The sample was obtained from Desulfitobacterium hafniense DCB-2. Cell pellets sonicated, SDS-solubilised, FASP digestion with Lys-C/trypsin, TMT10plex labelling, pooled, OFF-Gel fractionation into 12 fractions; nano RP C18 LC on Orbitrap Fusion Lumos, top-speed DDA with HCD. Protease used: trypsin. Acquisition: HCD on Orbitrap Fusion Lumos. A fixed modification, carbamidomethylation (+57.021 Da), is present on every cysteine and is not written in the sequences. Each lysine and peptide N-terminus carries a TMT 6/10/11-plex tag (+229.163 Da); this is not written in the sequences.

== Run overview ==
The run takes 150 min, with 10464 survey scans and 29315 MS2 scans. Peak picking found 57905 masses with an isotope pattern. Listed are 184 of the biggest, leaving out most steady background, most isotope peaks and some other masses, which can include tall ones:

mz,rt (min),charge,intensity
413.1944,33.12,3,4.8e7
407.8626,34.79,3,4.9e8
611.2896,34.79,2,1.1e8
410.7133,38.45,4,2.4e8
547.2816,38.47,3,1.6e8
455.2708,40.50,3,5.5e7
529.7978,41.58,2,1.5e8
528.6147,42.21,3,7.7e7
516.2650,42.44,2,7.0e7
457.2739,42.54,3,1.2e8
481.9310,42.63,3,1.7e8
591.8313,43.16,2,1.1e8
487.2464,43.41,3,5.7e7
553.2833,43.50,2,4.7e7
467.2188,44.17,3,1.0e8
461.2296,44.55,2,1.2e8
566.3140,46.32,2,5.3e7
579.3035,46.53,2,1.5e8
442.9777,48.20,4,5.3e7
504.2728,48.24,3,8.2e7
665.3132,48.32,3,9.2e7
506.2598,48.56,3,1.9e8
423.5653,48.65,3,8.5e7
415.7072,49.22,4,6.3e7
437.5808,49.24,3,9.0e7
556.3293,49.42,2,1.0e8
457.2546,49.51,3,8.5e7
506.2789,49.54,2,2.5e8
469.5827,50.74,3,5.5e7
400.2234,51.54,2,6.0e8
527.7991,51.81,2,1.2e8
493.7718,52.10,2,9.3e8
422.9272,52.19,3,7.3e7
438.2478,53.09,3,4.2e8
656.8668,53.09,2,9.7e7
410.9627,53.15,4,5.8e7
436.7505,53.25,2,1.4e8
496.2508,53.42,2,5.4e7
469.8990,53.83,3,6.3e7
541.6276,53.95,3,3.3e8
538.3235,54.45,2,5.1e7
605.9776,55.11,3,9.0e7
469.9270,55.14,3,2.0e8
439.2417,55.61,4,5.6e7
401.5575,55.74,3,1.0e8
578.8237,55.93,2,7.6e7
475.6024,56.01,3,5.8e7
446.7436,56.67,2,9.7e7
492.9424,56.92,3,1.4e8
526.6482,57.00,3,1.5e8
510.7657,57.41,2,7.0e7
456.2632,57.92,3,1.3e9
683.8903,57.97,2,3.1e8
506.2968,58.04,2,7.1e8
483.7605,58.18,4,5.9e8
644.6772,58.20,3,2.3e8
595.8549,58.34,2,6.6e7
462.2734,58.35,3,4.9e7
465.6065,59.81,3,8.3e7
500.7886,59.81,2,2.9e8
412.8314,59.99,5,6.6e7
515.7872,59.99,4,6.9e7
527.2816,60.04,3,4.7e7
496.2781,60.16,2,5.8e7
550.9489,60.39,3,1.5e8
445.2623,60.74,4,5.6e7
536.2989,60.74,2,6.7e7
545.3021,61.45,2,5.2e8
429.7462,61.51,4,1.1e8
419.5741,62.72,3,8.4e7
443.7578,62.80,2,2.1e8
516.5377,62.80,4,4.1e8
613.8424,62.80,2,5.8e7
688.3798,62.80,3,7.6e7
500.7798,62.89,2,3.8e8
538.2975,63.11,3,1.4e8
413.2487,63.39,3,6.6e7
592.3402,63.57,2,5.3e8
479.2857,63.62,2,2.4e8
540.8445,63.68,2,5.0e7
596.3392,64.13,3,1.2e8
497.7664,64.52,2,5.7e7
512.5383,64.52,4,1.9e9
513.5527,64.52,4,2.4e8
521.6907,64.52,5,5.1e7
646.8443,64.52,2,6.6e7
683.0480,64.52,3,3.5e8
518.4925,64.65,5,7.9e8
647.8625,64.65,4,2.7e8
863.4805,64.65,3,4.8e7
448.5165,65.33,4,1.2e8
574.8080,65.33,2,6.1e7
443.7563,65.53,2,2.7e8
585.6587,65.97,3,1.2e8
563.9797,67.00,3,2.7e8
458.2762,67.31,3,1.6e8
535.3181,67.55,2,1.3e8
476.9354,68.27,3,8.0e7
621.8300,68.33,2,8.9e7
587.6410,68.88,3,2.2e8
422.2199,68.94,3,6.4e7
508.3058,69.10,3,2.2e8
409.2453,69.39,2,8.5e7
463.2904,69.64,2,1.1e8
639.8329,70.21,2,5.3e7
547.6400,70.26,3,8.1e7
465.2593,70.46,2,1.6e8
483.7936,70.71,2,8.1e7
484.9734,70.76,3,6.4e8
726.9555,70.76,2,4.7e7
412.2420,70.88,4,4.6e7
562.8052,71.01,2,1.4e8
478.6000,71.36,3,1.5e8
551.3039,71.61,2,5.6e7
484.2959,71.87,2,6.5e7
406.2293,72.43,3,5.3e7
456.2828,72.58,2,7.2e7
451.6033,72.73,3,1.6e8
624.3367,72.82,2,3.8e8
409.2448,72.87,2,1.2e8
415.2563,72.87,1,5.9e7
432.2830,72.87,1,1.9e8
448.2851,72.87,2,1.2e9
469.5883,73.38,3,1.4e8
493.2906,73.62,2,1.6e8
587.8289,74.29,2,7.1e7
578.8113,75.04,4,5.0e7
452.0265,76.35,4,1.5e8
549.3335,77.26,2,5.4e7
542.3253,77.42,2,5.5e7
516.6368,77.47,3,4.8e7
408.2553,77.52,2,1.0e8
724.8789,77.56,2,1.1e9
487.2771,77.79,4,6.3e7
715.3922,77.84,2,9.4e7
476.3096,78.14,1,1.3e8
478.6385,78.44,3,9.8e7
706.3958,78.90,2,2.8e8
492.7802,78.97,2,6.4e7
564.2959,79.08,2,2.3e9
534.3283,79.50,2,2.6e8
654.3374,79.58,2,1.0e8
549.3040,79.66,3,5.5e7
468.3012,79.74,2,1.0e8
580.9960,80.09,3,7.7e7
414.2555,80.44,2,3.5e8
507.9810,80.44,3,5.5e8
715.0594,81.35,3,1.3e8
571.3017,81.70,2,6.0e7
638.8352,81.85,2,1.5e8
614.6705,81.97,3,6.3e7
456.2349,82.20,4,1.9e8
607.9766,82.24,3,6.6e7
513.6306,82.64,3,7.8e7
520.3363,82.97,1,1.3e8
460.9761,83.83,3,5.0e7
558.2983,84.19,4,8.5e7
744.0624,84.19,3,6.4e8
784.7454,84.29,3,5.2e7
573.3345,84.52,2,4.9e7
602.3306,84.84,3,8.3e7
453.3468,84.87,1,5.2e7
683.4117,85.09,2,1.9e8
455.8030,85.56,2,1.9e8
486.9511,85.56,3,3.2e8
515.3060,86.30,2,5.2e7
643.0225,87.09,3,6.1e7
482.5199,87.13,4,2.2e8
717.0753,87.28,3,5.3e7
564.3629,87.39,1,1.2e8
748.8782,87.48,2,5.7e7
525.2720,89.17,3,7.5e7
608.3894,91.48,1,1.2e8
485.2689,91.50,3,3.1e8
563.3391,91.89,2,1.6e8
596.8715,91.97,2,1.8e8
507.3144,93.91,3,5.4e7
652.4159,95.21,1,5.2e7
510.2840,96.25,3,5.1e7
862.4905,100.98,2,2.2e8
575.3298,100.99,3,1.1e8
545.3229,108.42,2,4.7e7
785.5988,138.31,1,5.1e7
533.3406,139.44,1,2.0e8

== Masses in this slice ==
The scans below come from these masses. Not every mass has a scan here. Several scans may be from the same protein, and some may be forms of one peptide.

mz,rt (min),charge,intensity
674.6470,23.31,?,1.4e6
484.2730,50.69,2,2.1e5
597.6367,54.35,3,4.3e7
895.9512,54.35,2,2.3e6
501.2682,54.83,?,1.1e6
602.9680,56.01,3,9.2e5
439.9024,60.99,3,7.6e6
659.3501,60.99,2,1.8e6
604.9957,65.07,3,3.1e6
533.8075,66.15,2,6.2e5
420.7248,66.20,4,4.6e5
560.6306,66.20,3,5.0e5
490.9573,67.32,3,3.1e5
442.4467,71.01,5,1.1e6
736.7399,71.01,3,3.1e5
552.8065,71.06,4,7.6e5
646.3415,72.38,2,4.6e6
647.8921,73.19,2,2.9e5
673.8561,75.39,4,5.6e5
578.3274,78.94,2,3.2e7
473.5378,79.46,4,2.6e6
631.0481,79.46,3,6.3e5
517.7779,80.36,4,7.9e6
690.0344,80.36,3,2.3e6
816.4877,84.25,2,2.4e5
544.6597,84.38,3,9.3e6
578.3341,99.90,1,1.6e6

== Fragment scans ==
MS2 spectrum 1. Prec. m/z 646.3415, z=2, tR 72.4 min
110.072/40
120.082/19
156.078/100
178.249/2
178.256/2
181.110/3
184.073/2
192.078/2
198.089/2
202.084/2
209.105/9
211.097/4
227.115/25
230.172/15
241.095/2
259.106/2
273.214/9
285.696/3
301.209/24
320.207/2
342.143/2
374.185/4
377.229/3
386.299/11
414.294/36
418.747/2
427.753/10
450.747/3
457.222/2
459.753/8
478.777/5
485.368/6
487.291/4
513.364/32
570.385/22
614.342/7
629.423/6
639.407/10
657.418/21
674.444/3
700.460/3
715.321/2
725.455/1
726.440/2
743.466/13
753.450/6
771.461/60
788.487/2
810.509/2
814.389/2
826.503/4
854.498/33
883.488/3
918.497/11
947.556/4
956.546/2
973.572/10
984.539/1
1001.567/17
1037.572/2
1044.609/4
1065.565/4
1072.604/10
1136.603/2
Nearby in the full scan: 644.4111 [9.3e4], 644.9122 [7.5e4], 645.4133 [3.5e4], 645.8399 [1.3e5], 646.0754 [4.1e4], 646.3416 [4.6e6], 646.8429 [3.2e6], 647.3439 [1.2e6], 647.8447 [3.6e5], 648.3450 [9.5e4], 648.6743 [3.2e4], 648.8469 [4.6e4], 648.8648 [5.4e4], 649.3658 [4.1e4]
Candidate: AIVGSNM(+15.99)FAH (firm, 99%)
Source protein: Homocitrate synthase (Dhaf_1522, B8FP49)
Peak identities:
mz,ion
110.07,imm H
120.08,imm F
156.08,y1
184.07,SN-H2O internal
202.08,SN internal
209.11,y2-H2O
227.12,y2
230.17,whole tag
241.10,GSN-H2O internal
259.11,GSN internal
273.21,a1
301.21,b1
374.19,y3
386.30,a2
414.29,b2
457.22,y4-CH4SO
485.37,a3
513.36,b3
570.39,b4
614.34,parent-CH4SO²⁺
629.42,a5
639.41,b5-H2O
657.42,b5
715.32,y7-CH4SO
743.47,a6
753.45,b6-H2O
771.46,b6
814.39,y8-CH4SO
854.50,b7-CH4SO
918.50,b7
1001.57,b8-CH4SO
1037.57,a8
1065.57,b8
1072.60,b9-CH4SO
1136.60,b9

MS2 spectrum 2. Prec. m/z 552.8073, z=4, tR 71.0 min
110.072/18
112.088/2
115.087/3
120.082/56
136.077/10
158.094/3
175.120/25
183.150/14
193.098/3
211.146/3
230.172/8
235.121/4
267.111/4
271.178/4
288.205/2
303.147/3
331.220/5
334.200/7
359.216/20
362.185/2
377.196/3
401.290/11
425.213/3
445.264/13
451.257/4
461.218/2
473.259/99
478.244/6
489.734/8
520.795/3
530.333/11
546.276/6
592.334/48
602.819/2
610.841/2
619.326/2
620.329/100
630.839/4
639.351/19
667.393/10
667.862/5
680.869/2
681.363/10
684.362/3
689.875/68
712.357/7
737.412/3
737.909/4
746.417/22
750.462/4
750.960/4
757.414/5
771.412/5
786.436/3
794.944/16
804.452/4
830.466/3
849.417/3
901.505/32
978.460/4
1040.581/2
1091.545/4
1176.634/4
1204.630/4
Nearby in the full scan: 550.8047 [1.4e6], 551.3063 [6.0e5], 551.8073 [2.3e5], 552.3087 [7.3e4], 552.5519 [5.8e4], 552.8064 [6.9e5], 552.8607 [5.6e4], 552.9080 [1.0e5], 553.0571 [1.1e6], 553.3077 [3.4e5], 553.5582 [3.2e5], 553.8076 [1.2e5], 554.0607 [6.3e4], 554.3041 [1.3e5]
Candidate: ENFPITGYRPHHELIR (firm, 99%)
Source protein: Aspartate ammonia-lyase (Dhaf_4355, B8FVF8)
Peak identities:
mz,ion
110.07,imm H
112.09,imm R-NH3
120.08,imm F
136.08,imm Y
158.09,y1-NH3
175.12,y1
183.15,PI-CO internal
211.15,PI internal
230.17,whole tag
235.12,PH internal
267.11,HE internal
271.18,y2-NH3
288.21,y2
331.22,a1
334.20,y5²⁺
359.22,b1
377.20,GYR internal
401.29,y3
445.26,a2
451.26,y7²⁺
473.26,b2
478.24,TGYR internal
520.80,y8-NH3²⁺
530.33,y4
592.33,a3
610.84,y9²⁺
620.33,b3
630.84,y10-NH3²⁺
639.35,y10²⁺
667.39,y5
680.87,y11-H2O²⁺
681.36,y11-NH3²⁺
689.88,y11²⁺
737.41,y12-H2O²⁺
737.91,y12-NH3²⁺
746.42,y12²⁺
771.41,b11²⁺
786.44,y6-H2O
794.94,y13²⁺
804.45,y6
830.47,b5
901.51,y7
1040.58,y8-NH3

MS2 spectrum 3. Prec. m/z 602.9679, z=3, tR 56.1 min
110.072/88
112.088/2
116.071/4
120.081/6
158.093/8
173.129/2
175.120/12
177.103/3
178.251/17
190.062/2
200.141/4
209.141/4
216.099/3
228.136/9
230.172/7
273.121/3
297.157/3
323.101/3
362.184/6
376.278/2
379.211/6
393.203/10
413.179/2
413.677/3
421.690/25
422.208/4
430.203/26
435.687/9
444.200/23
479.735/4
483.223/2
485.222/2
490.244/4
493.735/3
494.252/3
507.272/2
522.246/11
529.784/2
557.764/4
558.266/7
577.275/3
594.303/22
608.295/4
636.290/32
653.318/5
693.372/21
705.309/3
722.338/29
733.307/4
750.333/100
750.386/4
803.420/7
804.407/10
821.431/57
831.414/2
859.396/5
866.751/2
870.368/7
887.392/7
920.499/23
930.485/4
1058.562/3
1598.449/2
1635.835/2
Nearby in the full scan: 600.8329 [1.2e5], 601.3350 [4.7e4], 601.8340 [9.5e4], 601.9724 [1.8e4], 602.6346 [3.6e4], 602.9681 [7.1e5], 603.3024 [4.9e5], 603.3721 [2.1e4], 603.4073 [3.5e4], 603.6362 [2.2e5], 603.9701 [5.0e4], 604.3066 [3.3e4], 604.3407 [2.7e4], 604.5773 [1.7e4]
Candidate: M(+31.99)ENNHVQVSQGFR (good, 90%)
Source protein: Swt1-like HEPN domain-containing protein (Dhaf_0639, B8FV58)
Peak identities:
mz,ion
110.07,imm H
112.09,imm R-NH3
120.08,imm F
158.09,y1-NH3
175.12,y1
200.14,VQ-CO internal
216.10,SQ internal
228.14,VQ internal
230.17,whole tag
273.12,SQG internal
362.18,y3-NH3
379.21,y3
393.20,b1
435.69,b5-NH3²⁺
444.20,b5²⁺
485.22,b6-NH3²⁺
490.24,y4-NH3
493.74,b6²⁺
494.25,a2
507.27,y4
522.25,b2
557.76,b7²⁺
577.28,y5-NH3
594.30,y5
608.30,a3
636.29,b3
693.37,y6
722.34,a4
733.31,b4-NH3
750.33,b4
803.42,y7-H2O
804.41,y7-NH3
821.43,y7
859.40,a5
870.37,b5-NH3
887.39,b5
920.50,y8

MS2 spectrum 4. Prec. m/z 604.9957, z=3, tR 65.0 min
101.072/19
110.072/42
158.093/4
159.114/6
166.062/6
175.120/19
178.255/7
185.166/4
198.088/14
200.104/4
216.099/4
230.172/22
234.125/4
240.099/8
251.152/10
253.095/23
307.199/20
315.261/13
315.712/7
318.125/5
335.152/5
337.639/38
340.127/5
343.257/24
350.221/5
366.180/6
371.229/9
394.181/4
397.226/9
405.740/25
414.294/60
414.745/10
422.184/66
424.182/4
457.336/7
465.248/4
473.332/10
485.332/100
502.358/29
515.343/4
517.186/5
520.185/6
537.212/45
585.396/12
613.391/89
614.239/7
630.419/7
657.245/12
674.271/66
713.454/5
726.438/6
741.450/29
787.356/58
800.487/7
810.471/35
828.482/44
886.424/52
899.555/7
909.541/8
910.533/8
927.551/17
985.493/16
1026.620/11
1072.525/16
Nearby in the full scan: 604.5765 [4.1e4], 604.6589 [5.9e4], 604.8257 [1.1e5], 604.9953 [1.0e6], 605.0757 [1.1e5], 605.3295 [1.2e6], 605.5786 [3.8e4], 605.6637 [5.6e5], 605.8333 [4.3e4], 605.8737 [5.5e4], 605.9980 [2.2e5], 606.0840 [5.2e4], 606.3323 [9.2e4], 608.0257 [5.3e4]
Candidate: IAAQQSVVIHDSCR (firm, 99%)
Source protein: Cysteine-rich domain-containing protein (Dhaf_2911, B8FYL1)
Peak identities:
mz,ion
101.07,imm Q
110.07,imm H
158.09,y1-NH3
175.12,y1
198.09,QS-H2O internal
200.10,AQ internal
216.10,QS internal
230.17,whole tag
251.15,IH internal
253.10,HD internal
315.26,a1
318.13,y2-NH3
335.15,y2
337.64,y5²⁺
340.13,HDS internal
343.26,b1
350.22,VIH internal
366.18,IHD internal
394.18,y6²⁺
414.29,b2
422.18,y3
457.34,a3
465.25,VIHD internal
485.33,b3
520.19,y4-NH3
537.21,y4
585.40,a4
613.39,b4
657.25,y5-NH3
674.27,y5
713.45,a5
741.45,b5
787.36,y6
800.49,a6
810.47,b6-H2O
828.48,b6
886.42,y7
899.56,a7
909.54,b7-H2O
910.53,b7-NH3
927.55,b7
985.49,y8
1026.62,b8
1072.53,y9

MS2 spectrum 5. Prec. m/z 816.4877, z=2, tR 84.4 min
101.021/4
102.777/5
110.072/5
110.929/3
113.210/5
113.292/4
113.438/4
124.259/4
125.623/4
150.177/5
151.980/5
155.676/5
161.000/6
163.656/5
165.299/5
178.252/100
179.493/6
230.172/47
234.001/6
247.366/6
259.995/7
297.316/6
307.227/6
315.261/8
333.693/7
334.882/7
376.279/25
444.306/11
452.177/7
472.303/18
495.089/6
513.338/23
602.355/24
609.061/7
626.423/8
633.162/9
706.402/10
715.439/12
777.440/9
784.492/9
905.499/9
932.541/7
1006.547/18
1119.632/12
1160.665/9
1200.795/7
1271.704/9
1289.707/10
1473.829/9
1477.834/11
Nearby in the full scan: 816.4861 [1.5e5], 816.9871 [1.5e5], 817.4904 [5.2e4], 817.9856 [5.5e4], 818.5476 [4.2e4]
Candidate: LEFSAAGTLHK (firm, 99%)
Source protein: DUF1934 domain-containing protein (Dhaf_4847, B8G0A6)
Peak identities:
mz,ion
110.07,imm H
230.17,whole tag
315.26,a1
376.28,y1
444.31,a2
472.30,b2
513.34,y2
626.42,y3
706.40,b4
777.44,b5
784.49,y5
905.50,b7
1006.55,b8
1119.63,b9
1160.67,y9
1271.70,y10-H2O
1289.71,y10

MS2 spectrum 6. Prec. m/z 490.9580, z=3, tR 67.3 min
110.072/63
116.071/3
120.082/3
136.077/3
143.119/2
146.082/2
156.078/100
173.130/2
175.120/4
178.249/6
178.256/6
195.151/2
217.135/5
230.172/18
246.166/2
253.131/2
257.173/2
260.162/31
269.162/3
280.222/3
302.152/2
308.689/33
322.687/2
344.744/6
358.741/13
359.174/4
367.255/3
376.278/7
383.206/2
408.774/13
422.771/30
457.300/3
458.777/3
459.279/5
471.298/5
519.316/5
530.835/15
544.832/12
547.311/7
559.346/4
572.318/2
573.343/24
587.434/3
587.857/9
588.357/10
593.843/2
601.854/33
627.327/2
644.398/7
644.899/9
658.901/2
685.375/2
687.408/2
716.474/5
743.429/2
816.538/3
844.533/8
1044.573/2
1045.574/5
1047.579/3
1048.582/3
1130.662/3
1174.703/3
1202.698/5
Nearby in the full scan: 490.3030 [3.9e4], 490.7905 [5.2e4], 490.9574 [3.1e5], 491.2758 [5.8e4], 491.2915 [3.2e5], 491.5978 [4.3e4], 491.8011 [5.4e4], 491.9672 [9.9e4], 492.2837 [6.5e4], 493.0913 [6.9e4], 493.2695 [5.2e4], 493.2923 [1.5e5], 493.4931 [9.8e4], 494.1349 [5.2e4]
Candidate: KEQPFGGIH (firm, 99%)
Source protein: Swt1-like HEPN domain-containing protein (Dhaf_0639, B8FV58)
Peak identities:
mz,ion
110.07,imm H
120.08,imm F
156.08,y1
230.17,whole tag
269.16,y2
302.15,PFG internal
358.74,b2²⁺
359.17,PFGG internal
383.21,y4
422.77,b3²⁺
471.30,b4²⁺
544.83,b5²⁺
573.34,b6²⁺
587.43,b1
601.85,b7²⁺
627.33,y6
716.47,b2
816.54,a3
844.53,b3
1174.70,a7
1202.70,b7

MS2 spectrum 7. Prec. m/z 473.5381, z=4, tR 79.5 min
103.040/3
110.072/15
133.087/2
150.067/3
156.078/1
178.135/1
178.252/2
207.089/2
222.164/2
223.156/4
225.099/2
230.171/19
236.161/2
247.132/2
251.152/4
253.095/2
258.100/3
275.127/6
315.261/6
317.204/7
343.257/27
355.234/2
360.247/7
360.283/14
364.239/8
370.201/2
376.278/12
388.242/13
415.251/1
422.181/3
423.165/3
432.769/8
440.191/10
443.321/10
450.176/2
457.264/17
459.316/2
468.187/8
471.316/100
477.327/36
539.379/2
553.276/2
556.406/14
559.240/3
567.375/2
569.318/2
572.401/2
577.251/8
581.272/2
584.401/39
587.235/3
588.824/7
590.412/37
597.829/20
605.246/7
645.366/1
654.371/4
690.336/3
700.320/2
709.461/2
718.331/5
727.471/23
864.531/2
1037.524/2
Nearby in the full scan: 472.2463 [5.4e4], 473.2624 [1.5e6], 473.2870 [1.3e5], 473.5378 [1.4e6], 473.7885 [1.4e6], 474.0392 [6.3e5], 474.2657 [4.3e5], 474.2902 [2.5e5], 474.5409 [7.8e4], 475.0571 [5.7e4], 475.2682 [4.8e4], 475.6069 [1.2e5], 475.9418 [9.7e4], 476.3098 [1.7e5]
Candidate: LQILGGTDHHLTK (firm, 99%)
Source protein: Flagellar protein (Dhaf_4139, B8FTQ5)
Peak identities:
mz,ion
110.07,imm H
223.16,HL-CO internal
225.10,DH-CO internal
230.17,whole tag
247.13,HH-CO internal
251.15,HL internal
253.10,DH internal
275.13,HH internal
315.26,a1
343.26,b1
355.23,y4-H2O²⁺
364.24,y4²⁺
376.28,y1
432.77,y5²⁺
443.32,a2
459.32,y2-H2O
471.32,b2
477.33,y2
556.41,a3
567.38,b3-NH3
569.32,y8²⁺
572.40,y3-H2O
584.40,b3
588.82,y9-H2O²⁺
590.41,y3
597.83,y9²⁺
645.37,y10-H2O²⁺
654.37,y10²⁺
709.46,y4-H2O
727.47,y4
864.53,y5

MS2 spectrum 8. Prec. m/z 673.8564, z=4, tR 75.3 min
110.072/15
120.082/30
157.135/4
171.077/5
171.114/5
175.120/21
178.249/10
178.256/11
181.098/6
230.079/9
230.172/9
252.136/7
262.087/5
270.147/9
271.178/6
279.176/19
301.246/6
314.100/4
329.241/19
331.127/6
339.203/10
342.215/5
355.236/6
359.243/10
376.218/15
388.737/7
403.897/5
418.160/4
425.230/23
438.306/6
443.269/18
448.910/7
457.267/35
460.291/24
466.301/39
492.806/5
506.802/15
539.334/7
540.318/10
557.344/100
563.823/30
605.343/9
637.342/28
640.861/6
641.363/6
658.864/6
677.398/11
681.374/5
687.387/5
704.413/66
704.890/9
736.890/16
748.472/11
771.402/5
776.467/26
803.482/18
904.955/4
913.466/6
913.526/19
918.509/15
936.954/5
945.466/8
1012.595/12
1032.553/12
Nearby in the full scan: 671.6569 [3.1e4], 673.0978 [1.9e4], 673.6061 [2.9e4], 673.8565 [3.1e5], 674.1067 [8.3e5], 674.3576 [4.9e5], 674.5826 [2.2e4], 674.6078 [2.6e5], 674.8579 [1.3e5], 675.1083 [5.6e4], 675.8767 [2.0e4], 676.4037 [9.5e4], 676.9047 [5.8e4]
Candidate: VHPNVHVNM(+15.99)AQSTNDVFPTAIR (firm, 99%)
Source protein: Aspartate ammonia-lyase (Dhaf_4355, B8FVF8)
Peak identities:
mz,ion
110.07,imm H
120.08,imm F
175.12,y1
230.08,ND internal
230.17,whole tag
252.14,PTA-H2O internal
262.09,NM(+15.99) internal
270.15,PTA internal
271.18,y2-NH3
279.18,y5²⁺
301.25,a1
329.24,b1
331.13,TND internal
339.20,b4²⁺
342.22,y3-NH3
359.24,y3
376.22,b8³⁺
388.74,b5²⁺
418.16,STND internal
425.23,b9³⁺
438.31,a2
448.91,b10³⁺
457.27,b6²⁺
460.29,y4
466.30,b2
506.80,b7²⁺
539.33,y5-H2O
540.32,y5-NH3
557.34,y5
563.82,b8²⁺
637.34,b9²⁺
677.40,b4
687.39,y6-NH3
704.41,y6
736.89,b11²⁺
748.47,a5
771.40,b12-H2O²⁺
776.47,b5
803.48,y7
913.53,b6
918.51,y8
936.95,b15-NH3²⁺
945.47,b15²⁺
1012.60,b7
1032.55,y9

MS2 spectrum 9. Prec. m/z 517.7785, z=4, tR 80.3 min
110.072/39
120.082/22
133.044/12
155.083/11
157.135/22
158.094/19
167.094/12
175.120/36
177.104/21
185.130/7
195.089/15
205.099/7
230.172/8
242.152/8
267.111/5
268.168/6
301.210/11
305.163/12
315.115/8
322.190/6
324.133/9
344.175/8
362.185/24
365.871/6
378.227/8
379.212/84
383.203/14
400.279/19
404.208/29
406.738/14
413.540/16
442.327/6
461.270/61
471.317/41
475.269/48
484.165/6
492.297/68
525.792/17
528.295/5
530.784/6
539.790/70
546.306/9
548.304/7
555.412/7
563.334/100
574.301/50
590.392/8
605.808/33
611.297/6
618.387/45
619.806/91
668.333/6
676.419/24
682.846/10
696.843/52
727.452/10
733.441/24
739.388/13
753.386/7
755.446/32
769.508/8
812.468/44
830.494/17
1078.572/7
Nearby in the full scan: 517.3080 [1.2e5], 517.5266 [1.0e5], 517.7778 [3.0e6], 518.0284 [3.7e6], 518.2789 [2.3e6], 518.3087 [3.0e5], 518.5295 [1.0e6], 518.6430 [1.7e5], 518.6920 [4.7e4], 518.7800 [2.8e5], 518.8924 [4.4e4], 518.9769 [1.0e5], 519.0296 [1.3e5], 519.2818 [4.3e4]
Candidate: AVAFHGHECPGLAIGFR (firm, 99%)
Source protein: Formylmethanofuran dehydrogenase subunit E region (Dhaf_0346, B8G1P0)
Peak identities:
mz,ion
110.07,imm H
120.08,imm F
133.04,imm C(cam)
155.08,PG internal
157.14,LA-CO internal
158.09,y1-NH3
167.09,HG-CO internal
175.12,y1
177.10,GF-CO internal
185.13,LA internal
195.09,HG internal
205.10,GF internal
230.17,whole tag
242.15,GLA internal
267.11,HE internal
268.17,PGL internal
301.21,b1
305.16,y2-NH3
315.12,CPG internal
322.19,y2
324.13,GHE internal
362.19,y3-NH3
378.23,b5²⁺
379.21,y3
400.28,b2
406.74,b6²⁺
413.54,b9³⁺
471.32,b3
475.27,b7²⁺
484.17,GHEC internal
492.30,y4
530.78,b8-H2O²⁺
539.79,b8²⁺
546.31,y5-NH3
563.33,y5
590.39,a4
618.39,b4
619.81,b9²⁺
668.33,b10²⁺
676.42,y6
696.84,b11²⁺
727.45,a5
733.44,y7
753.39,b12²⁺
755.45,b5
812.47,b6
830.49,y8
1078.57,b8

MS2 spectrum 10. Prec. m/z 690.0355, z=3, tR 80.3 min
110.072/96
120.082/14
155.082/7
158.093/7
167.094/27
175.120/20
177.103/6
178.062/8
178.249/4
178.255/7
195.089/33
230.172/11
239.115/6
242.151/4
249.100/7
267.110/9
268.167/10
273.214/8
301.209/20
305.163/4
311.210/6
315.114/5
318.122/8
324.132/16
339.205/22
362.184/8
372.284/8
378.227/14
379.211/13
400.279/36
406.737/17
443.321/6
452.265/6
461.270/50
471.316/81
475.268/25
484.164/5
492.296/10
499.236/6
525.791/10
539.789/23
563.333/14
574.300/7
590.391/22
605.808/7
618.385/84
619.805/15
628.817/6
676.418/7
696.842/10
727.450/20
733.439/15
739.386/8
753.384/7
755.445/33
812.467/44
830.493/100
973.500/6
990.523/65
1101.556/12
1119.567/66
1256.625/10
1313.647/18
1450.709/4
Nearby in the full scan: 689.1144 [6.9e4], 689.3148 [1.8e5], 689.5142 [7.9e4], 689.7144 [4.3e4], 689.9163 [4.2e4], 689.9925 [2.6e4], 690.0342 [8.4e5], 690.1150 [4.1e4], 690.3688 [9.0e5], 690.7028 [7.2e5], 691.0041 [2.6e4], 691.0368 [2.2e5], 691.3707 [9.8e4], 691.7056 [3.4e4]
The same neutral mass as scan 9, at another charge and at about the same time. Shared peaks include that scan's b12²⁺, y1, y3, y4, y5, y6, y7 and y8.
Candidate: AVAFHGHECPGLAIGFR (firm, 99%)
Source protein: Formylmethanofuran dehydrogenase subunit E region (Dhaf_0346, B8G1P0)
Peak identities:
mz,ion
110.07,imm H
120.08,imm F
155.08,PG internal
158.09,y1-NH3
167.09,HG-CO internal
175.12,y1
195.09,HG internal
230.17,whole tag
239.12,HE-CO internal
242.15,GLA internal
249.10,HE-H2O internal
267.11,HE internal
268.17,PGL internal
273.21,a1
301.21,b1
305.16,y2-NH3
315.11,CPG internal
324.13,GHE internal
339.21,PGLA internal
362.18,y3-NH3
372.28,a2
378.23,b5²⁺
379.21,y3
400.28,b2
406.74,b6²⁺
443.32,a3
471.32,b3
475.27,b7²⁺
484.16,GHEC internal
492.30,y4
539.79,b8²⁺
563.33,y5
590.39,a4
618.39,b4
619.81,b9²⁺
628.82,y11²⁺
676.42,y6
696.84,b11²⁺
727.45,a5
733.44,y7
753.38,b12²⁺
755.45,b5
812.47,b6
830.49,y8
973.50,y9-NH3
990.52,y9
1101.56,y10-H2O
1119.57,y10
1256.63,y11
1313.65,y12
1450.71,y13

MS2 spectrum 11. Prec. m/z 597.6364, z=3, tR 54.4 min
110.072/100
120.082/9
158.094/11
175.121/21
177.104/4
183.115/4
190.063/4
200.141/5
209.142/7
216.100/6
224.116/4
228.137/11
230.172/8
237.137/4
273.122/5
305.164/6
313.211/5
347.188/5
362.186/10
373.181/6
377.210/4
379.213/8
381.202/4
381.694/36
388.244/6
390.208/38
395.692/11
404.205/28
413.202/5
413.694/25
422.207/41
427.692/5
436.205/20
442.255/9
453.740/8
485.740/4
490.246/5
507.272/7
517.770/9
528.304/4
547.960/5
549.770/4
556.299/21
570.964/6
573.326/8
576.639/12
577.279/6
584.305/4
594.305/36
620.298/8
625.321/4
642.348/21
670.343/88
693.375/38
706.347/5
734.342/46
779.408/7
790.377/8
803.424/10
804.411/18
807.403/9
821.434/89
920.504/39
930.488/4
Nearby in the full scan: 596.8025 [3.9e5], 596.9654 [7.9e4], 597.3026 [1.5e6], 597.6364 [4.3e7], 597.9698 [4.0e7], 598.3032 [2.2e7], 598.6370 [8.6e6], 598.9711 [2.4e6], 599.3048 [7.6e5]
Against scan 3, this peptide measures about 15.99 Da lighter. Recurring here: scan 3's y1, y3, y4, y5, y6, y7 and y8. Moved by the same mass, divided by the ion's charge: that scan's b1 to 377.21, b3 to 620.30, b4 to 734.34, b5²⁺ to 436.21, b6²⁺ to 485.74.
Candidate: M(+15.99)ENNHVQVSQGFR (firm, 99%)
Source protein: Swt1-like HEPN domain-containing protein (Dhaf_0639, B8FV58)
Peak identities:
mz,ion
110.07,imm H
120.08,imm F
158.09,y1-NH3
175.12,y1
200.14,VQ-CO internal
209.14,HV-CO internal
216.10,SQ internal
228.14,VQ internal
230.17,whole tag
237.14,HV internal
273.12,SQG internal
305.16,y2-NH3
347.19,y6²⁺
362.19,y3-NH3
377.21,b1
379.21,y3
427.69,b5-NH3²⁺
436.21,b5²⁺
442.26,b2-CH4SO
485.74,b6²⁺
490.25,y4-NH3
507.27,y4
549.77,b7²⁺
556.30,b3-CH4SO
577.28,y5-NH3
594.31,y5
620.30,b3
670.34,b4-CH4SO
693.38,y6
706.35,a4
734.34,b4
803.42,y7-H2O
804.41,y7-NH3
807.40,b5-CH4SO
821.43,y7
920.50,y8

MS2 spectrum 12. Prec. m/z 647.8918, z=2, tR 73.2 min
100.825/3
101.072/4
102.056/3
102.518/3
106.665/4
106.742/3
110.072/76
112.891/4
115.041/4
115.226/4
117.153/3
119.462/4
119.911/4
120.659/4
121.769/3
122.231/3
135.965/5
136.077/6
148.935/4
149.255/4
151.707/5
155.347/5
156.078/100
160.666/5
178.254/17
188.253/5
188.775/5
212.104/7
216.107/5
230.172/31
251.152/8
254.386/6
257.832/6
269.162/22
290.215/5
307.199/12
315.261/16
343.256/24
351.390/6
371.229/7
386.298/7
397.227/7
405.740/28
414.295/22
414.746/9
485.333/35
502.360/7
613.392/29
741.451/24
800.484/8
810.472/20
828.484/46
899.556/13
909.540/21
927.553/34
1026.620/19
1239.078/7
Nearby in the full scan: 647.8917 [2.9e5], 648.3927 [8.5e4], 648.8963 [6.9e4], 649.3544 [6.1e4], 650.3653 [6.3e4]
Compared with scan 4, this peptide measures about 518.20 Da lighter. The peaks in common include that scan's b1, b2, b3, b4, b5, b6, b7 and b8. Shifted by that mass: that scan's y5 to 156.08 (y1 here), y6 to 269.16 (y2 here).
Candidate: IAAQQSVVIH (firm, 99%)
Source protein: Cysteine-rich domain-containing protein (Dhaf_2911, B8FYL1)
Peak identities:
mz,ion
101.07,imm Q
110.07,imm H
156.08,y1
230.17,whole tag
251.15,y2-H2O
269.16,y2
315.26,a1
343.26,b1
386.30,a2
414.30,b2
485.33,b3
613.39,b4
741.45,b5
800.48,a6
810.47,b6-H2O
828.48,b6
899.56,a7
909.54,b7-H2O
927.55,b7
1026.62,b8

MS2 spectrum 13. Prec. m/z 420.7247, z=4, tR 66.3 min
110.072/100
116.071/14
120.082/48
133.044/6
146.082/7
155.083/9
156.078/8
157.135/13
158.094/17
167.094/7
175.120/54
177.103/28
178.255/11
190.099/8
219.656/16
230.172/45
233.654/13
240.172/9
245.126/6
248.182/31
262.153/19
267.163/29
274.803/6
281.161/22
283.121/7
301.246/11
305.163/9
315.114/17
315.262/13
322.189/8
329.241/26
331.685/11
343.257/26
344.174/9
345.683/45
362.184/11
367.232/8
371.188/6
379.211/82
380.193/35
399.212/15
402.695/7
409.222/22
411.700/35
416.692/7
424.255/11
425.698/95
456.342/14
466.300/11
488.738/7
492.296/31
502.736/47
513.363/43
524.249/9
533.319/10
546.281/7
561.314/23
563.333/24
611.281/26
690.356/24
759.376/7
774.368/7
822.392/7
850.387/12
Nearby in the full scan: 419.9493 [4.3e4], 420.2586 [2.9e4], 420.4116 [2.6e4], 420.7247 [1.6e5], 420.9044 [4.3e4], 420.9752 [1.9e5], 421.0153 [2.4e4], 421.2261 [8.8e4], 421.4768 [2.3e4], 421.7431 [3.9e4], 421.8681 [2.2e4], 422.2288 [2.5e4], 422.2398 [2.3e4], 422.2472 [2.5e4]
Compared with scan 10, the neutral mass is about 388.21 Da lighter. The peaks in common include that scan's y1, y3, y4 and y5. Shifted by that mass, divided by the ion's charge: that scan's b5 to 367.23 (b1 here), b6 to 424.26 (b2 here), b7²⁺ to 281.16 (b3²⁺ here), b8²⁺ to 345.68 (b4²⁺ here), b9²⁺ to 425.70 (b5²⁺ here).
Candidate: HGHECPGLAIGFR (firm, 99%)
Source protein: Formylmethanofuran dehydrogenase subunit E region (Dhaf_0346, B8G1P0)
Peak identities:
mz,ion
110.07,imm H
120.08,imm F
133.04,imm C(cam)
155.08,PG internal
158.09,y1-NH3
175.12,y1
230.17,whole tag
281.16,b3²⁺
305.16,y2-NH3
315.11,CPG internal
322.19,y2
345.68,b4²⁺
362.18,y3-NH3
367.23,b1
379.21,y3
416.69,b5-H2O²⁺
424.26,b2
425.70,b5²⁺
492.30,y4
502.74,b7²⁺
533.32,a3
561.31,b3
563.33,y5
690.36,b4
822.39,a5
850.39,b5

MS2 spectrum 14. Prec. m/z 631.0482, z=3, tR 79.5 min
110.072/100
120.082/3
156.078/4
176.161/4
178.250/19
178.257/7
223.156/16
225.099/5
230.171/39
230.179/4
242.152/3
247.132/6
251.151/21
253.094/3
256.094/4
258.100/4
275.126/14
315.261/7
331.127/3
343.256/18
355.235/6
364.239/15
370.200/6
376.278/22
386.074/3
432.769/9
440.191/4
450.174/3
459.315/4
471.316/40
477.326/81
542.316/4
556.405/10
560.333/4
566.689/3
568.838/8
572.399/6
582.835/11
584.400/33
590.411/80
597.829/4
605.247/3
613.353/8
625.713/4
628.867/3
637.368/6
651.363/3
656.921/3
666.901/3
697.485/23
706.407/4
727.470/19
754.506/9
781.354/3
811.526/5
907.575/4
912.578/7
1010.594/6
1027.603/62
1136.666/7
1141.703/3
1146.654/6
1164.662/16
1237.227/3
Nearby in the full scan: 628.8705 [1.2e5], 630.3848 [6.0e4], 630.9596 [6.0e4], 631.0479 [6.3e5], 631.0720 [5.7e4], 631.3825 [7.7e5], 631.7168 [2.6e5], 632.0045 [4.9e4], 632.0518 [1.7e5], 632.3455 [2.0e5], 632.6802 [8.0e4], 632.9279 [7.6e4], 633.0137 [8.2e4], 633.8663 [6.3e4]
Same neutral mass as scan 7, in a different charge state and at about the same time. Recurring here: that scan's b3, y1, y2, y3, y4, y4²⁺, y5²⁺ and y9²⁺.
Candidate: LQILGGTDHHLTK (firm, 99%)
Source protein: Flagellar protein (Dhaf_4139, B8FTQ5)
Peak identities:
mz,ion
110.07,imm H
223.16,HL-CO internal
225.10,DH-CO internal
230.17,whole tag
242.15,QI internal
247.13,HH-CO internal
251.15,HL internal
253.09,DH internal
275.13,HH internal
315.26,a1
331.13,GGTD internal
343.26,b1
355.24,y4-H2O²⁺
364.24,y4²⁺
376.28,y1
432.77,y5²⁺
459.32,y2-H2O
471.32,b2
477.33,y2
556.41,a3
572.40,y3-H2O
582.84,b9²⁺
584.40,b3
590.41,y3
597.83,y9²⁺
651.36,b10²⁺
697.49,b4
727.47,y4
754.51,b5
811.53,b6
912.58,b7
1027.60,b8
1136.67,a9
1146.65,b9-H2O
1164.66,b9

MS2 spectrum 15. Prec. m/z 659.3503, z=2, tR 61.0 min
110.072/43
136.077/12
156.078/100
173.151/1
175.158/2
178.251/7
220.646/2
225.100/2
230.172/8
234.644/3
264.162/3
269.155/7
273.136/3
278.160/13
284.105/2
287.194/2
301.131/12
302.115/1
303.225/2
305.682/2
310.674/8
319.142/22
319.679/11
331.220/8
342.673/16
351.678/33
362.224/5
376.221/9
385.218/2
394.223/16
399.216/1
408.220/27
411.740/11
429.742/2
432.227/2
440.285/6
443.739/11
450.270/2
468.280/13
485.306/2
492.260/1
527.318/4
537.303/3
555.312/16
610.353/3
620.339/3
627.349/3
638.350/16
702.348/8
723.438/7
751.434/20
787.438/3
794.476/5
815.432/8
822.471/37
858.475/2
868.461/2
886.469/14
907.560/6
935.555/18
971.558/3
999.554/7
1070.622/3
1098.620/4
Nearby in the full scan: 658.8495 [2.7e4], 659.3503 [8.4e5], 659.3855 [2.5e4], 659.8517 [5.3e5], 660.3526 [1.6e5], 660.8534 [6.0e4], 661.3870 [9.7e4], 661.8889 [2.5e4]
Candidate: THSM(+15.99)LALYH (firm, 99%)
Source protein: Swt1-like HEPN domain-containing protein (Dhaf_0639, B8FV58)
Peak identities:
mz,ion
110.07,imm H
136.08,imm Y
156.08,y1
225.10,HS internal
230.17,whole tag
301.13,y2-H2O
303.23,a1
319.14,y2
331.22,b1
342.67,b4-H2O²⁺
351.68,b4²⁺
399.22,b5-H2O²⁺
408.22,b5²⁺
432.23,y3
440.29,a2
443.74,b6²⁺
450.27,b2-H2O
468.28,b2
527.32,a3
537.30,b3-H2O
555.31,b3
627.35,parent-CH4SO²⁺
638.35,b4-CH4SO
702.35,b4
751.43,b5-CH4SO
787.44,a5
815.43,b5
822.47,b6-CH4SO
858.48,a6
868.46,b6-H2O
886.47,b6
935.56,b7-CH4SO
971.56,a7
999.55,b7
1098.62,b8-CH4SO

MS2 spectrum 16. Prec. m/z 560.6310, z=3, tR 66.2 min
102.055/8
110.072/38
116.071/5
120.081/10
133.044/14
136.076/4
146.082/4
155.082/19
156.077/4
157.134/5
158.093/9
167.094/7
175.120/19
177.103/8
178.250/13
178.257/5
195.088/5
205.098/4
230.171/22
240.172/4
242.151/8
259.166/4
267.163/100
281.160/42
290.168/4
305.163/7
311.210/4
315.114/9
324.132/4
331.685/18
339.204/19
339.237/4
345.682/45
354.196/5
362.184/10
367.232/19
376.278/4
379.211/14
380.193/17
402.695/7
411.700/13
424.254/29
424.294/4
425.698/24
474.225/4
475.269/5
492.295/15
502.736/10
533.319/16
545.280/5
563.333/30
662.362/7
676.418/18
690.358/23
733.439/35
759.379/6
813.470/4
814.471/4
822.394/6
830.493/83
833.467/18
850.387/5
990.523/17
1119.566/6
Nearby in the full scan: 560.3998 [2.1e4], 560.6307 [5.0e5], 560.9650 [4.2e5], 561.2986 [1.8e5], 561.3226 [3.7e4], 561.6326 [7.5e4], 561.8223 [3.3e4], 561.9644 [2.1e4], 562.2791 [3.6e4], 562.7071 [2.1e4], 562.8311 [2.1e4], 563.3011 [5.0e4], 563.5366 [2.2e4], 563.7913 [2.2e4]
The same neutral mass as scan 13, at another charge and at about the same time. The peaks in common include scan 13's b4²⁺, b5, b5²⁺, b7²⁺, y1, y3, y4 and y5.
Candidate: HGHECPGLAIGFR (firm, 99%)
Source protein: Formylmethanofuran dehydrogenase subunit E region (Dhaf_0346, B8G1P0)
Peak identities:
mz,ion
102.06,imm E
110.07,imm H
120.08,imm F
133.04,imm C(cam)
155.08,PG internal
158.09,y1-NH3
167.09,GH-CO internal
175.12,y1
177.10,GF-CO internal
195.09,GH internal
205.10,GF internal
230.17,whole tag
242.15,GLA internal
281.16,b3²⁺
305.16,y2-NH3
315.11,CPG internal
324.13,GHE internal
339.20,PGLA internal
339.24,a1
345.68,b4²⁺
362.18,y3-NH3
367.23,b1
379.21,y3
424.25,b2
425.70,b5²⁺
474.23,b6²⁺
475.27,y4-NH3
492.30,y4
502.74,b7²⁺
533.32,a3
563.33,y5
662.36,a4
676.42,y6
690.36,b4
733.44,y7
813.47,y8-NH3
814.47,y8-NH3 isotope
822.39,a5
830.49,y8
850.39,b5
990.52,y9
1119.57,y10

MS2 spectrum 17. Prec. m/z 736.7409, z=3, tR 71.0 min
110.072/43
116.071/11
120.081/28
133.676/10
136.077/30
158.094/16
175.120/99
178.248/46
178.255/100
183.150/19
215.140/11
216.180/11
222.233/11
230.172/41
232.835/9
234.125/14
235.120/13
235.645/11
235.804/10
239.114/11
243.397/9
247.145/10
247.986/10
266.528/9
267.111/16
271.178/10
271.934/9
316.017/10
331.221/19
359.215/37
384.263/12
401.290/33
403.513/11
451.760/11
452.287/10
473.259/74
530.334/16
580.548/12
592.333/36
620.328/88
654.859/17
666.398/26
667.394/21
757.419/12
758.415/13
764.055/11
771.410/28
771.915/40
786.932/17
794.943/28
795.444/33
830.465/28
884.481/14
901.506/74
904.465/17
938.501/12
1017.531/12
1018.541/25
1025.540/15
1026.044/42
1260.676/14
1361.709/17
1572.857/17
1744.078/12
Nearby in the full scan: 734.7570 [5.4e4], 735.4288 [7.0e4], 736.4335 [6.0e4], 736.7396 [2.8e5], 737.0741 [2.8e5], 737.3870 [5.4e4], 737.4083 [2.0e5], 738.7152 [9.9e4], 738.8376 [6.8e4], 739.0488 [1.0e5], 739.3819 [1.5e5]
The same neutral mass as scan 2, in a different charge state and at about the same time. Shared peaks include that scan's b5, b11²⁺, y1, y3, y4, y5, y7 and y13²⁺.
Candidate: ENFPITGYRPHHELIR (firm, 99%)
Source protein: Aspartate ammonia-lyase (Dhaf_4355, B8FVF8)
Peak identities:
mz,ion
110.07,imm H
120.08,imm F
136.08,imm Y
158.09,y1-NH3
175.12,y1
215.14,IT internal
230.17,whole tag
235.12,PH internal
239.11,HE-CO internal
267.11,HE internal
271.18,y2-NH3
331.22,a1
359.22,b1
384.26,y3-NH3
401.29,y3
473.26,b2
530.33,y4
592.33,a3
620.33,b3
667.39,y5
771.41,b11²⁺
771.92,b11²⁺ isotope
794.94,y13²⁺
795.44,y13²⁺ isotope
830.47,b5
884.48,y7-NH3
901.51,y7
904.47,b13²⁺
1260.68,y10-NH3
1361.71,y11-NH3

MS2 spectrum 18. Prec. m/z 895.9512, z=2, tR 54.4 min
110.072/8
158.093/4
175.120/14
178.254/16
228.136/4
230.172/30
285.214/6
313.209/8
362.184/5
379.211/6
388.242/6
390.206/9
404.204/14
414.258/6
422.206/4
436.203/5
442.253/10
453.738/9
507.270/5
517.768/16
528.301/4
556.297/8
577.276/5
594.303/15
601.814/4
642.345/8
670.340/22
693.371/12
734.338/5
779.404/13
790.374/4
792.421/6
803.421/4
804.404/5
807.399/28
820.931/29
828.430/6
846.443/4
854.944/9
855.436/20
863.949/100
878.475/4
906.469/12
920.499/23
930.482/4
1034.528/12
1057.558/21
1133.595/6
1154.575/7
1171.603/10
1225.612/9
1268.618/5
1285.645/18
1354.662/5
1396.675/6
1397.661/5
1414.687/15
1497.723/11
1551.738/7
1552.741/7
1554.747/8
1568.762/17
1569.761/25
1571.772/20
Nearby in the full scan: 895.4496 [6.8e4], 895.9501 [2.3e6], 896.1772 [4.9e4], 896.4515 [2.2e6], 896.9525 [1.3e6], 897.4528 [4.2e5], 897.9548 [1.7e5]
Same neutral mass as scan 11, at another charge and at about the same time. The peaks in common include scan 11's b4, y1, y3, y4, y5, y6 and y8.
Candidate: M(+15.99)ENNHVQVSQGFR (firm, 99%)
Source protein: Swt1-like HEPN domain-containing protein (Dhaf_0639, B8FV58)
Peak identities:
mz,ion
110.07,imm H
158.09,y1-NH3
175.12,y1
230.17,whole tag
362.18,y3-NH3
379.21,y3
442.25,b2-CH4SO
507.27,y4
556.30,b3-CH4SO
577.28,y5-NH3
594.30,y5
670.34,b4-CH4SO
693.37,y6
734.34,b4
803.42,y7-H2O
804.40,y7-NH3
807.40,b5-CH4SO
863.95,parent-CH4SO²⁺
906.47,b6-CH4SO
920.50,y8
1034.53,b7-CH4SO
1057.56,y9
1133.60,b8-CH4SO
1154.58,y10-NH3
1171.60,y10
1268.62,y11-NH3
1285.65,y11
1396.68,y12-H2O
1397.66,y12-NH3
1414.69,y12

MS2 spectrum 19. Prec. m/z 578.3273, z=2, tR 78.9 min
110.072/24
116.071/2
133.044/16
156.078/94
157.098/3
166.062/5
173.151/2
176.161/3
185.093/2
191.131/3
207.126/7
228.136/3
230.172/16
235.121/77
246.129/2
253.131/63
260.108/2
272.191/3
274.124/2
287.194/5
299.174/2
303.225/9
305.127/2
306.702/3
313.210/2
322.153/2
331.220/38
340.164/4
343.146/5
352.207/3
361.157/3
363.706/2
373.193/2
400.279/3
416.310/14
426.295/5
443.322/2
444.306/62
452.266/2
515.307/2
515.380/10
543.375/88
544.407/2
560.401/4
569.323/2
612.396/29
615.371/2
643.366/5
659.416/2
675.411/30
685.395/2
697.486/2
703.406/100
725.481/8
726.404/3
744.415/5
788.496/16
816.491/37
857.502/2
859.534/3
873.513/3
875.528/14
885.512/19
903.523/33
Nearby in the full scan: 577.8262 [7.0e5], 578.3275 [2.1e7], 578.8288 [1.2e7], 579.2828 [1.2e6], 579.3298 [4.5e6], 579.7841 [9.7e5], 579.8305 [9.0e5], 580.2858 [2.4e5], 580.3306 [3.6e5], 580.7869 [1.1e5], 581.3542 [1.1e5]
Candidate: TIVCLSPH (firm, 99%)
Source protein: Cysteine-rich domain-containing protein (Dhaf_2911, B8FYL1)
Peak identities:
mz,ion
110.07,imm H
133.04,imm C(cam)
156.08,y1
157.10,SP-CO internal
185.09,SP internal
230.17,whole tag
235.12,y2-H2O
246.13,CL-CO internal
253.13,y2
260.11,VC internal
274.12,CL internal
303.23,a1
322.15,y3-H2O
331.22,b1
340.16,y3
343.15,CLS-H2O internal
361.16,CLS internal
373.19,IVC internal
416.31,a2
426.30,b2-H2O
444.31,b2
515.38,a3
543.38,b3
569.32,parent-H2O²⁺
675.41,a4
685.40,b4-H2O
703.41,b4
788.50,a5
816.49,b5
875.53,a6
885.51,b6-H2O
903.52,b6

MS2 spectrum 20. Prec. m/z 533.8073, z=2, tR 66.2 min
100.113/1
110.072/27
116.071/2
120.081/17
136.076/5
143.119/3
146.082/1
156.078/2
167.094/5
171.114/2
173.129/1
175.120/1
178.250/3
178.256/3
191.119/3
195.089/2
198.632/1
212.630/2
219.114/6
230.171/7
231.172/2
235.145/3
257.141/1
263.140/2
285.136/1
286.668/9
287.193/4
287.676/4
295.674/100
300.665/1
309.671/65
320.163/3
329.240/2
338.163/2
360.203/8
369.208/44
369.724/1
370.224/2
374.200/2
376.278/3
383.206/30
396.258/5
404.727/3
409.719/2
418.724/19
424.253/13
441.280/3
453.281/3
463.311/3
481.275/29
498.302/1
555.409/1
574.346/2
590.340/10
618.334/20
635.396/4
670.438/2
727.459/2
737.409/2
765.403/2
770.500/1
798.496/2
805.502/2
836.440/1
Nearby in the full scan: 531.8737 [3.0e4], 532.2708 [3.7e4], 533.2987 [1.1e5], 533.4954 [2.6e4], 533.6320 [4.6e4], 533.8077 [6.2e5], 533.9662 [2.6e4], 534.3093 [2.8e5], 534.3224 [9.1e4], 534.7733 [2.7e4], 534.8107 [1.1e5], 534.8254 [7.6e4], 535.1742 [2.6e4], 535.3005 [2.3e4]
Candidate: GHGHFAVL (good, 95%)
Source protein: Xanthine dehydrogenase (Dhaf_3138, B8G0A0)
Peak identities:
mz,ion
110.07,imm H
120.08,imm F
143.12,AV-CO internal
167.09,HG-CO internal
171.11,AV internal
191.12,FA-CO internal
195.09,HG internal
219.11,FA internal
230.17,whole tag
231.17,y2
257.14,HF-CO internal
285.14,HF internal
287.19,b1
300.67,b4-H2O²⁺
309.67,b4²⁺
374.20,b5-H2O²⁺
383.21,b5²⁺
396.26,a2
409.72,b6-H2O²⁺
418.72,b6²⁺
424.25,b2
453.28,a3
481.28,b3
590.34,a4
618.33,b4
737.41,a5
765.40,b5
836.44,b6

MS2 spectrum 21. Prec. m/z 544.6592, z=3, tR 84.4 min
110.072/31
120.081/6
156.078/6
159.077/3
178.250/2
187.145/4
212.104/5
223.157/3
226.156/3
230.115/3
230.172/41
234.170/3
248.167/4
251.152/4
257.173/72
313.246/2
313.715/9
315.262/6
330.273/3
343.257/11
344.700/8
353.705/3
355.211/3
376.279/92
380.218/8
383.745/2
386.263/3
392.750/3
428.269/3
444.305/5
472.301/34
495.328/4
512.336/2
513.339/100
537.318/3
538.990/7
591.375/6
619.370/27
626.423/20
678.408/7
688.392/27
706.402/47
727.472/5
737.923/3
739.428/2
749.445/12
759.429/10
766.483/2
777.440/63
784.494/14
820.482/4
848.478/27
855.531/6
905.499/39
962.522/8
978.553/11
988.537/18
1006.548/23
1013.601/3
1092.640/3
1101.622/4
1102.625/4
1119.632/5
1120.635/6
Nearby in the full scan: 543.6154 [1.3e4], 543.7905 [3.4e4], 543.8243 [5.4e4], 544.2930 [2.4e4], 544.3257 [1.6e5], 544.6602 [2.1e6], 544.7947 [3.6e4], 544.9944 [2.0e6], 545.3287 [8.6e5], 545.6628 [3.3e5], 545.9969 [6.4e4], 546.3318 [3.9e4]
The same neutral mass as scan 5, in a different charge state and at about the same time. Shared peaks include that scan's b5, b7, b8, b9, y1, y2, y3 and y5.
Candidate: LEFSAAGTLHK (firm, 99%)
Source protein: DUF1934 domain-containing protein (Dhaf_4847, B8G0A6)
Peak identities:
mz,ion
110.07,imm H
120.08,imm F
159.08,SA internal
212.10,SAA-H2O internal
223.16,LH-CO internal
230.12,SAA internal
230.17,whole tag
251.15,LH internal
257.17,y2²⁺
313.72,y3²⁺
315.26,a1
343.26,b1
376.28,y1
383.75,y5-H2O²⁺
392.75,y5²⁺
428.27,y6²⁺
444.31,a2
472.30,b2
495.33,y2-H2O
513.34,y2
591.38,a3
619.37,b3
626.42,y3
678.41,a4
688.39,b4-H2O
706.40,b4
727.47,y4
749.45,a5
759.43,b5-H2O
766.48,y5-H2O
777.44,b5
784.49,y5
820.48,a6
848.48,b6
855.53,y6
905.50,b7
978.55,a8
988.54,b8-H2O
1006.55,b8
1013.60,y8
1101.62,b9-H2O
1102.63,b9-H2O isotope
1119.63,b9
1120.64,b9 isotope

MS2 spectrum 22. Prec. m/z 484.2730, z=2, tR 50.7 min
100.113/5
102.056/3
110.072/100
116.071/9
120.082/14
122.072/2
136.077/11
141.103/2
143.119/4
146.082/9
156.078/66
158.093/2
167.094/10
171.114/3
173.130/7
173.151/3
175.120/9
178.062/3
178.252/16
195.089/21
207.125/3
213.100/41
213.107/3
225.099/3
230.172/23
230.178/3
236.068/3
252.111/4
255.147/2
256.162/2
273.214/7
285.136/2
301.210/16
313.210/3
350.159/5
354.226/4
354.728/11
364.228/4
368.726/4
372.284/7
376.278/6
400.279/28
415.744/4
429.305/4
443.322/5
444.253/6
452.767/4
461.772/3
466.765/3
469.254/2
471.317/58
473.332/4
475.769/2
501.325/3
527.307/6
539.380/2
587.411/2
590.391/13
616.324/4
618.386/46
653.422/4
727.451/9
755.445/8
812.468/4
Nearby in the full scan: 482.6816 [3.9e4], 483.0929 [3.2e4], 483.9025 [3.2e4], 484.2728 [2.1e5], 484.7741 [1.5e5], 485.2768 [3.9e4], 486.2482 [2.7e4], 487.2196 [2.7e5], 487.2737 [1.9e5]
Against scan 10, this peptide measures about 1100.55 Da lighter. Shared peaks include scan 10's b1, b2, b3, b4, b5 and b6. Moved by the same mass: that scan's y11 to 156.08 (y1 here), y12 to 213.10 (y2 here), y13 to 350.16 (y3 here).
Candidate: AVAFHGH (good, 95%)
Source protein: Formylmethanofuran dehydrogenase subunit E region (Dhaf_0346, B8G1P0)
Peak identities:
mz,ion
110.07,imm H
120.08,imm F
143.12,VA-CO internal
156.08,y1
171.11,VA internal
195.09,y2-H2O
213.10,y2
230.17,whole tag
273.21,a1
285.14,FH internal
301.21,b1
350.16,y3
372.28,a2
400.28,b2
443.32,a3
471.32,b3
590.39,a4
618.39,b4
727.45,a5
755.45,b5
812.47,b6

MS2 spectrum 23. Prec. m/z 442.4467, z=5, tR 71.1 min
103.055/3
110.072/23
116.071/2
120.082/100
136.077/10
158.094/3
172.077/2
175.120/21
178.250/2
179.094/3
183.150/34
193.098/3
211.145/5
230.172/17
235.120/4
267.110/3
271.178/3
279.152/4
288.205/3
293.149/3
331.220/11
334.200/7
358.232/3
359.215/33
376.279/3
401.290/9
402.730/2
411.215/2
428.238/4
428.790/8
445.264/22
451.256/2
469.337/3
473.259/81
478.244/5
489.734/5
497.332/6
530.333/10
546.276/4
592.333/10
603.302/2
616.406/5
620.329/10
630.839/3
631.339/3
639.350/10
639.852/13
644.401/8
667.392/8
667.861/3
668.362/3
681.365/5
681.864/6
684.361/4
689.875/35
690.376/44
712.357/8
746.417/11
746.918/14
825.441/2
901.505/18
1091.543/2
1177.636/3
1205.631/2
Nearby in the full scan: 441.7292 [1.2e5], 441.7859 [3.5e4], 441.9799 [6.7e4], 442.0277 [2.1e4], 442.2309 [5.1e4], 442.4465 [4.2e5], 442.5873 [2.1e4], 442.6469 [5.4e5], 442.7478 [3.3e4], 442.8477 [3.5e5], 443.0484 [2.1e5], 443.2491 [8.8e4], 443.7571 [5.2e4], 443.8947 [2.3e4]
Same neutral mass as scan 2, at another charge and at about the same time. Recurring here: that scan's y4, y5, y5²⁺, y7, y7²⁺, y10²⁺, y11²⁺ and y12²⁺.
Candidate: ENFPITGYRPHHELIR (firm, 99%)
Source protein: Aspartate ammonia-lyase (Dhaf_4355, B8FVF8)
Peak identities:
mz,ion
110.07,imm H
120.08,imm F
136.08,imm Y
158.09,y1-NH3
175.12,y1
183.15,PI-CO internal
211.15,PI internal
230.17,whole tag
235.12,PH internal
267.11,HE internal
271.18,y2-NH3
288.21,y2
331.22,a1
334.20,y5²⁺
359.22,b1
401.29,y3
402.73,y6²⁺
445.26,a2
451.26,y7²⁺
473.26,b2
478.24,TGYR internal
530.33,y4
592.33,a3
620.33,b3
630.84,y10-NH3²⁺
631.34,y10-NH3²⁺ isotope
639.35,y10²⁺
639.85,y10²⁺ isotope
667.39,y5
681.37,y11-NH3²⁺
681.86,y11-NH3²⁺ isotope
689.88,y11²⁺
690.38,y11²⁺ isotope
746.42,y12²⁺
746.92,y12²⁺ isotope
901.51,y7

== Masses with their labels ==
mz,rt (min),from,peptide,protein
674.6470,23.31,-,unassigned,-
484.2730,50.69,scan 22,AVAFHGH,Formylmethanofuran dehydrogenase subunit E region (B8G1P0)
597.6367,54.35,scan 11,M(+15.99)ENNHVQVSQGFR,Swt1-like HEPN domain-containing protein (B8FV58)
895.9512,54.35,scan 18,M(+15.99)ENNHVQVSQGFR,Swt1-like HEPN domain-containing protein (B8FV58)
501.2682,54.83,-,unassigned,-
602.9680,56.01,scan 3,M(+31.99)ENNHVQVSQGFR,Swt1-like HEPN domain-containing protein (B8FV58)
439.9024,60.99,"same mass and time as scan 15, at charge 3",THSM(+15.99)LALYH,Swt1-like HEPN domain-containing protein (B8FV58)
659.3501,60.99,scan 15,THSM(+15.99)LALYH,Swt1-like HEPN domain-containing protein (B8FV58)
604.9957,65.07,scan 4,IAAQQSVVIHDSCR,Cysteine-rich domain-containing protein (B8FYL1)
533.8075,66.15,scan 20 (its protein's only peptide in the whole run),GHGHFAVL,Xanthine dehydrogenase (B8G0A0) (rests on one peptide)
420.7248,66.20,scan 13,HGHECPGLAIGFR,Formylmethanofuran dehydrogenase subunit E region (B8G1P0)
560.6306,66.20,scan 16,HGHECPGLAIGFR,Formylmethanofuran dehydrogenase subunit E region (B8G1P0)
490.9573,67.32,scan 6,KEQPFGGIH,Swt1-like HEPN domain-containing protein (B8FV58)
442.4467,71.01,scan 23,ENFPITGYRPHHELIR,Aspartate ammonia-lyase (B8FVF8)
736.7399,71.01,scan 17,ENFPITGYRPHHELIR,Aspartate ammonia-lyase (B8FVF8)
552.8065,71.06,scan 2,ENFPITGYRPHHELIR,Aspartate ammonia-lyase (B8FVF8)
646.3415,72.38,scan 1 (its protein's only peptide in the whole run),AIVGSNM(+15.99)FAH,Homocitrate synthase (B8FP49) (rests on one peptide)
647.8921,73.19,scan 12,IAAQQSVVIH,Cysteine-rich domain-containing protein (B8FYL1)
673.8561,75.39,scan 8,VHPNVHVNM(+15.99)AQSTNDVFPTAIR,Aspartate ammonia-lyase (B8FVF8)
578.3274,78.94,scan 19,TIVCLSPH,Cysteine-rich domain-containing protein (B8FYL1)
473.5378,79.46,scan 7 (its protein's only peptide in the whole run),LQILGGTDHHLTK,Flagellar protein (B8FTQ5) (rests on one peptide)
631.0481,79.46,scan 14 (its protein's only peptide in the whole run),LQILGGTDHHLTK,Flagellar protein (B8FTQ5) (rests on one peptide)
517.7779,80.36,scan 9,AVAFHGHECPGLAIGFR,Formylmethanofuran dehydrogenase subunit E region (B8G1P0)
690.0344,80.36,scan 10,AVAFHGHECPGLAIGFR,Formylmethanofuran dehydrogenase subunit E region (B8G1P0)
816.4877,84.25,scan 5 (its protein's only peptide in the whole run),LEFSAAGTLHK,DUF1934 domain-containing protein (B8G0A6) (rests on one peptide)
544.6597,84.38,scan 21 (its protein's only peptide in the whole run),LEFSAAGTLHK,DUF1934 domain-containing protein (B8G0A6) (rests on one peptide)
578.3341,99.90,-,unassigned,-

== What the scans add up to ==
- Scans 2, 8, 17 and 23: 2 peptides of Aspartate ammonia-lyase (Dhaf_4355, B8FVF8). These scans cover residues 28-43 and 125-146 of its 474 residues.
- Scans 3, 6, 11, 15 and 18: 3 peptides of Swt1-like HEPN domain-containing protein (Dhaf_0639, B8FV58). These scans cover residues 1-13, 269-277 and 727-735 of its 1137 residues.
- Scans 4, 12 and 19: 3 peptides of Cysteine-rich domain-containing protein (Dhaf_2911, B8FYL1). These scans cover residues 180-187 and 224-237 of its 339 residues.
- Scans 9, 10, 13, 16 and 22: 3 peptides of Formylmethanofuran dehydrogenase subunit E region (Dhaf_0346, B8G1P0). These scans cover residues 9-25 of its 174 residues.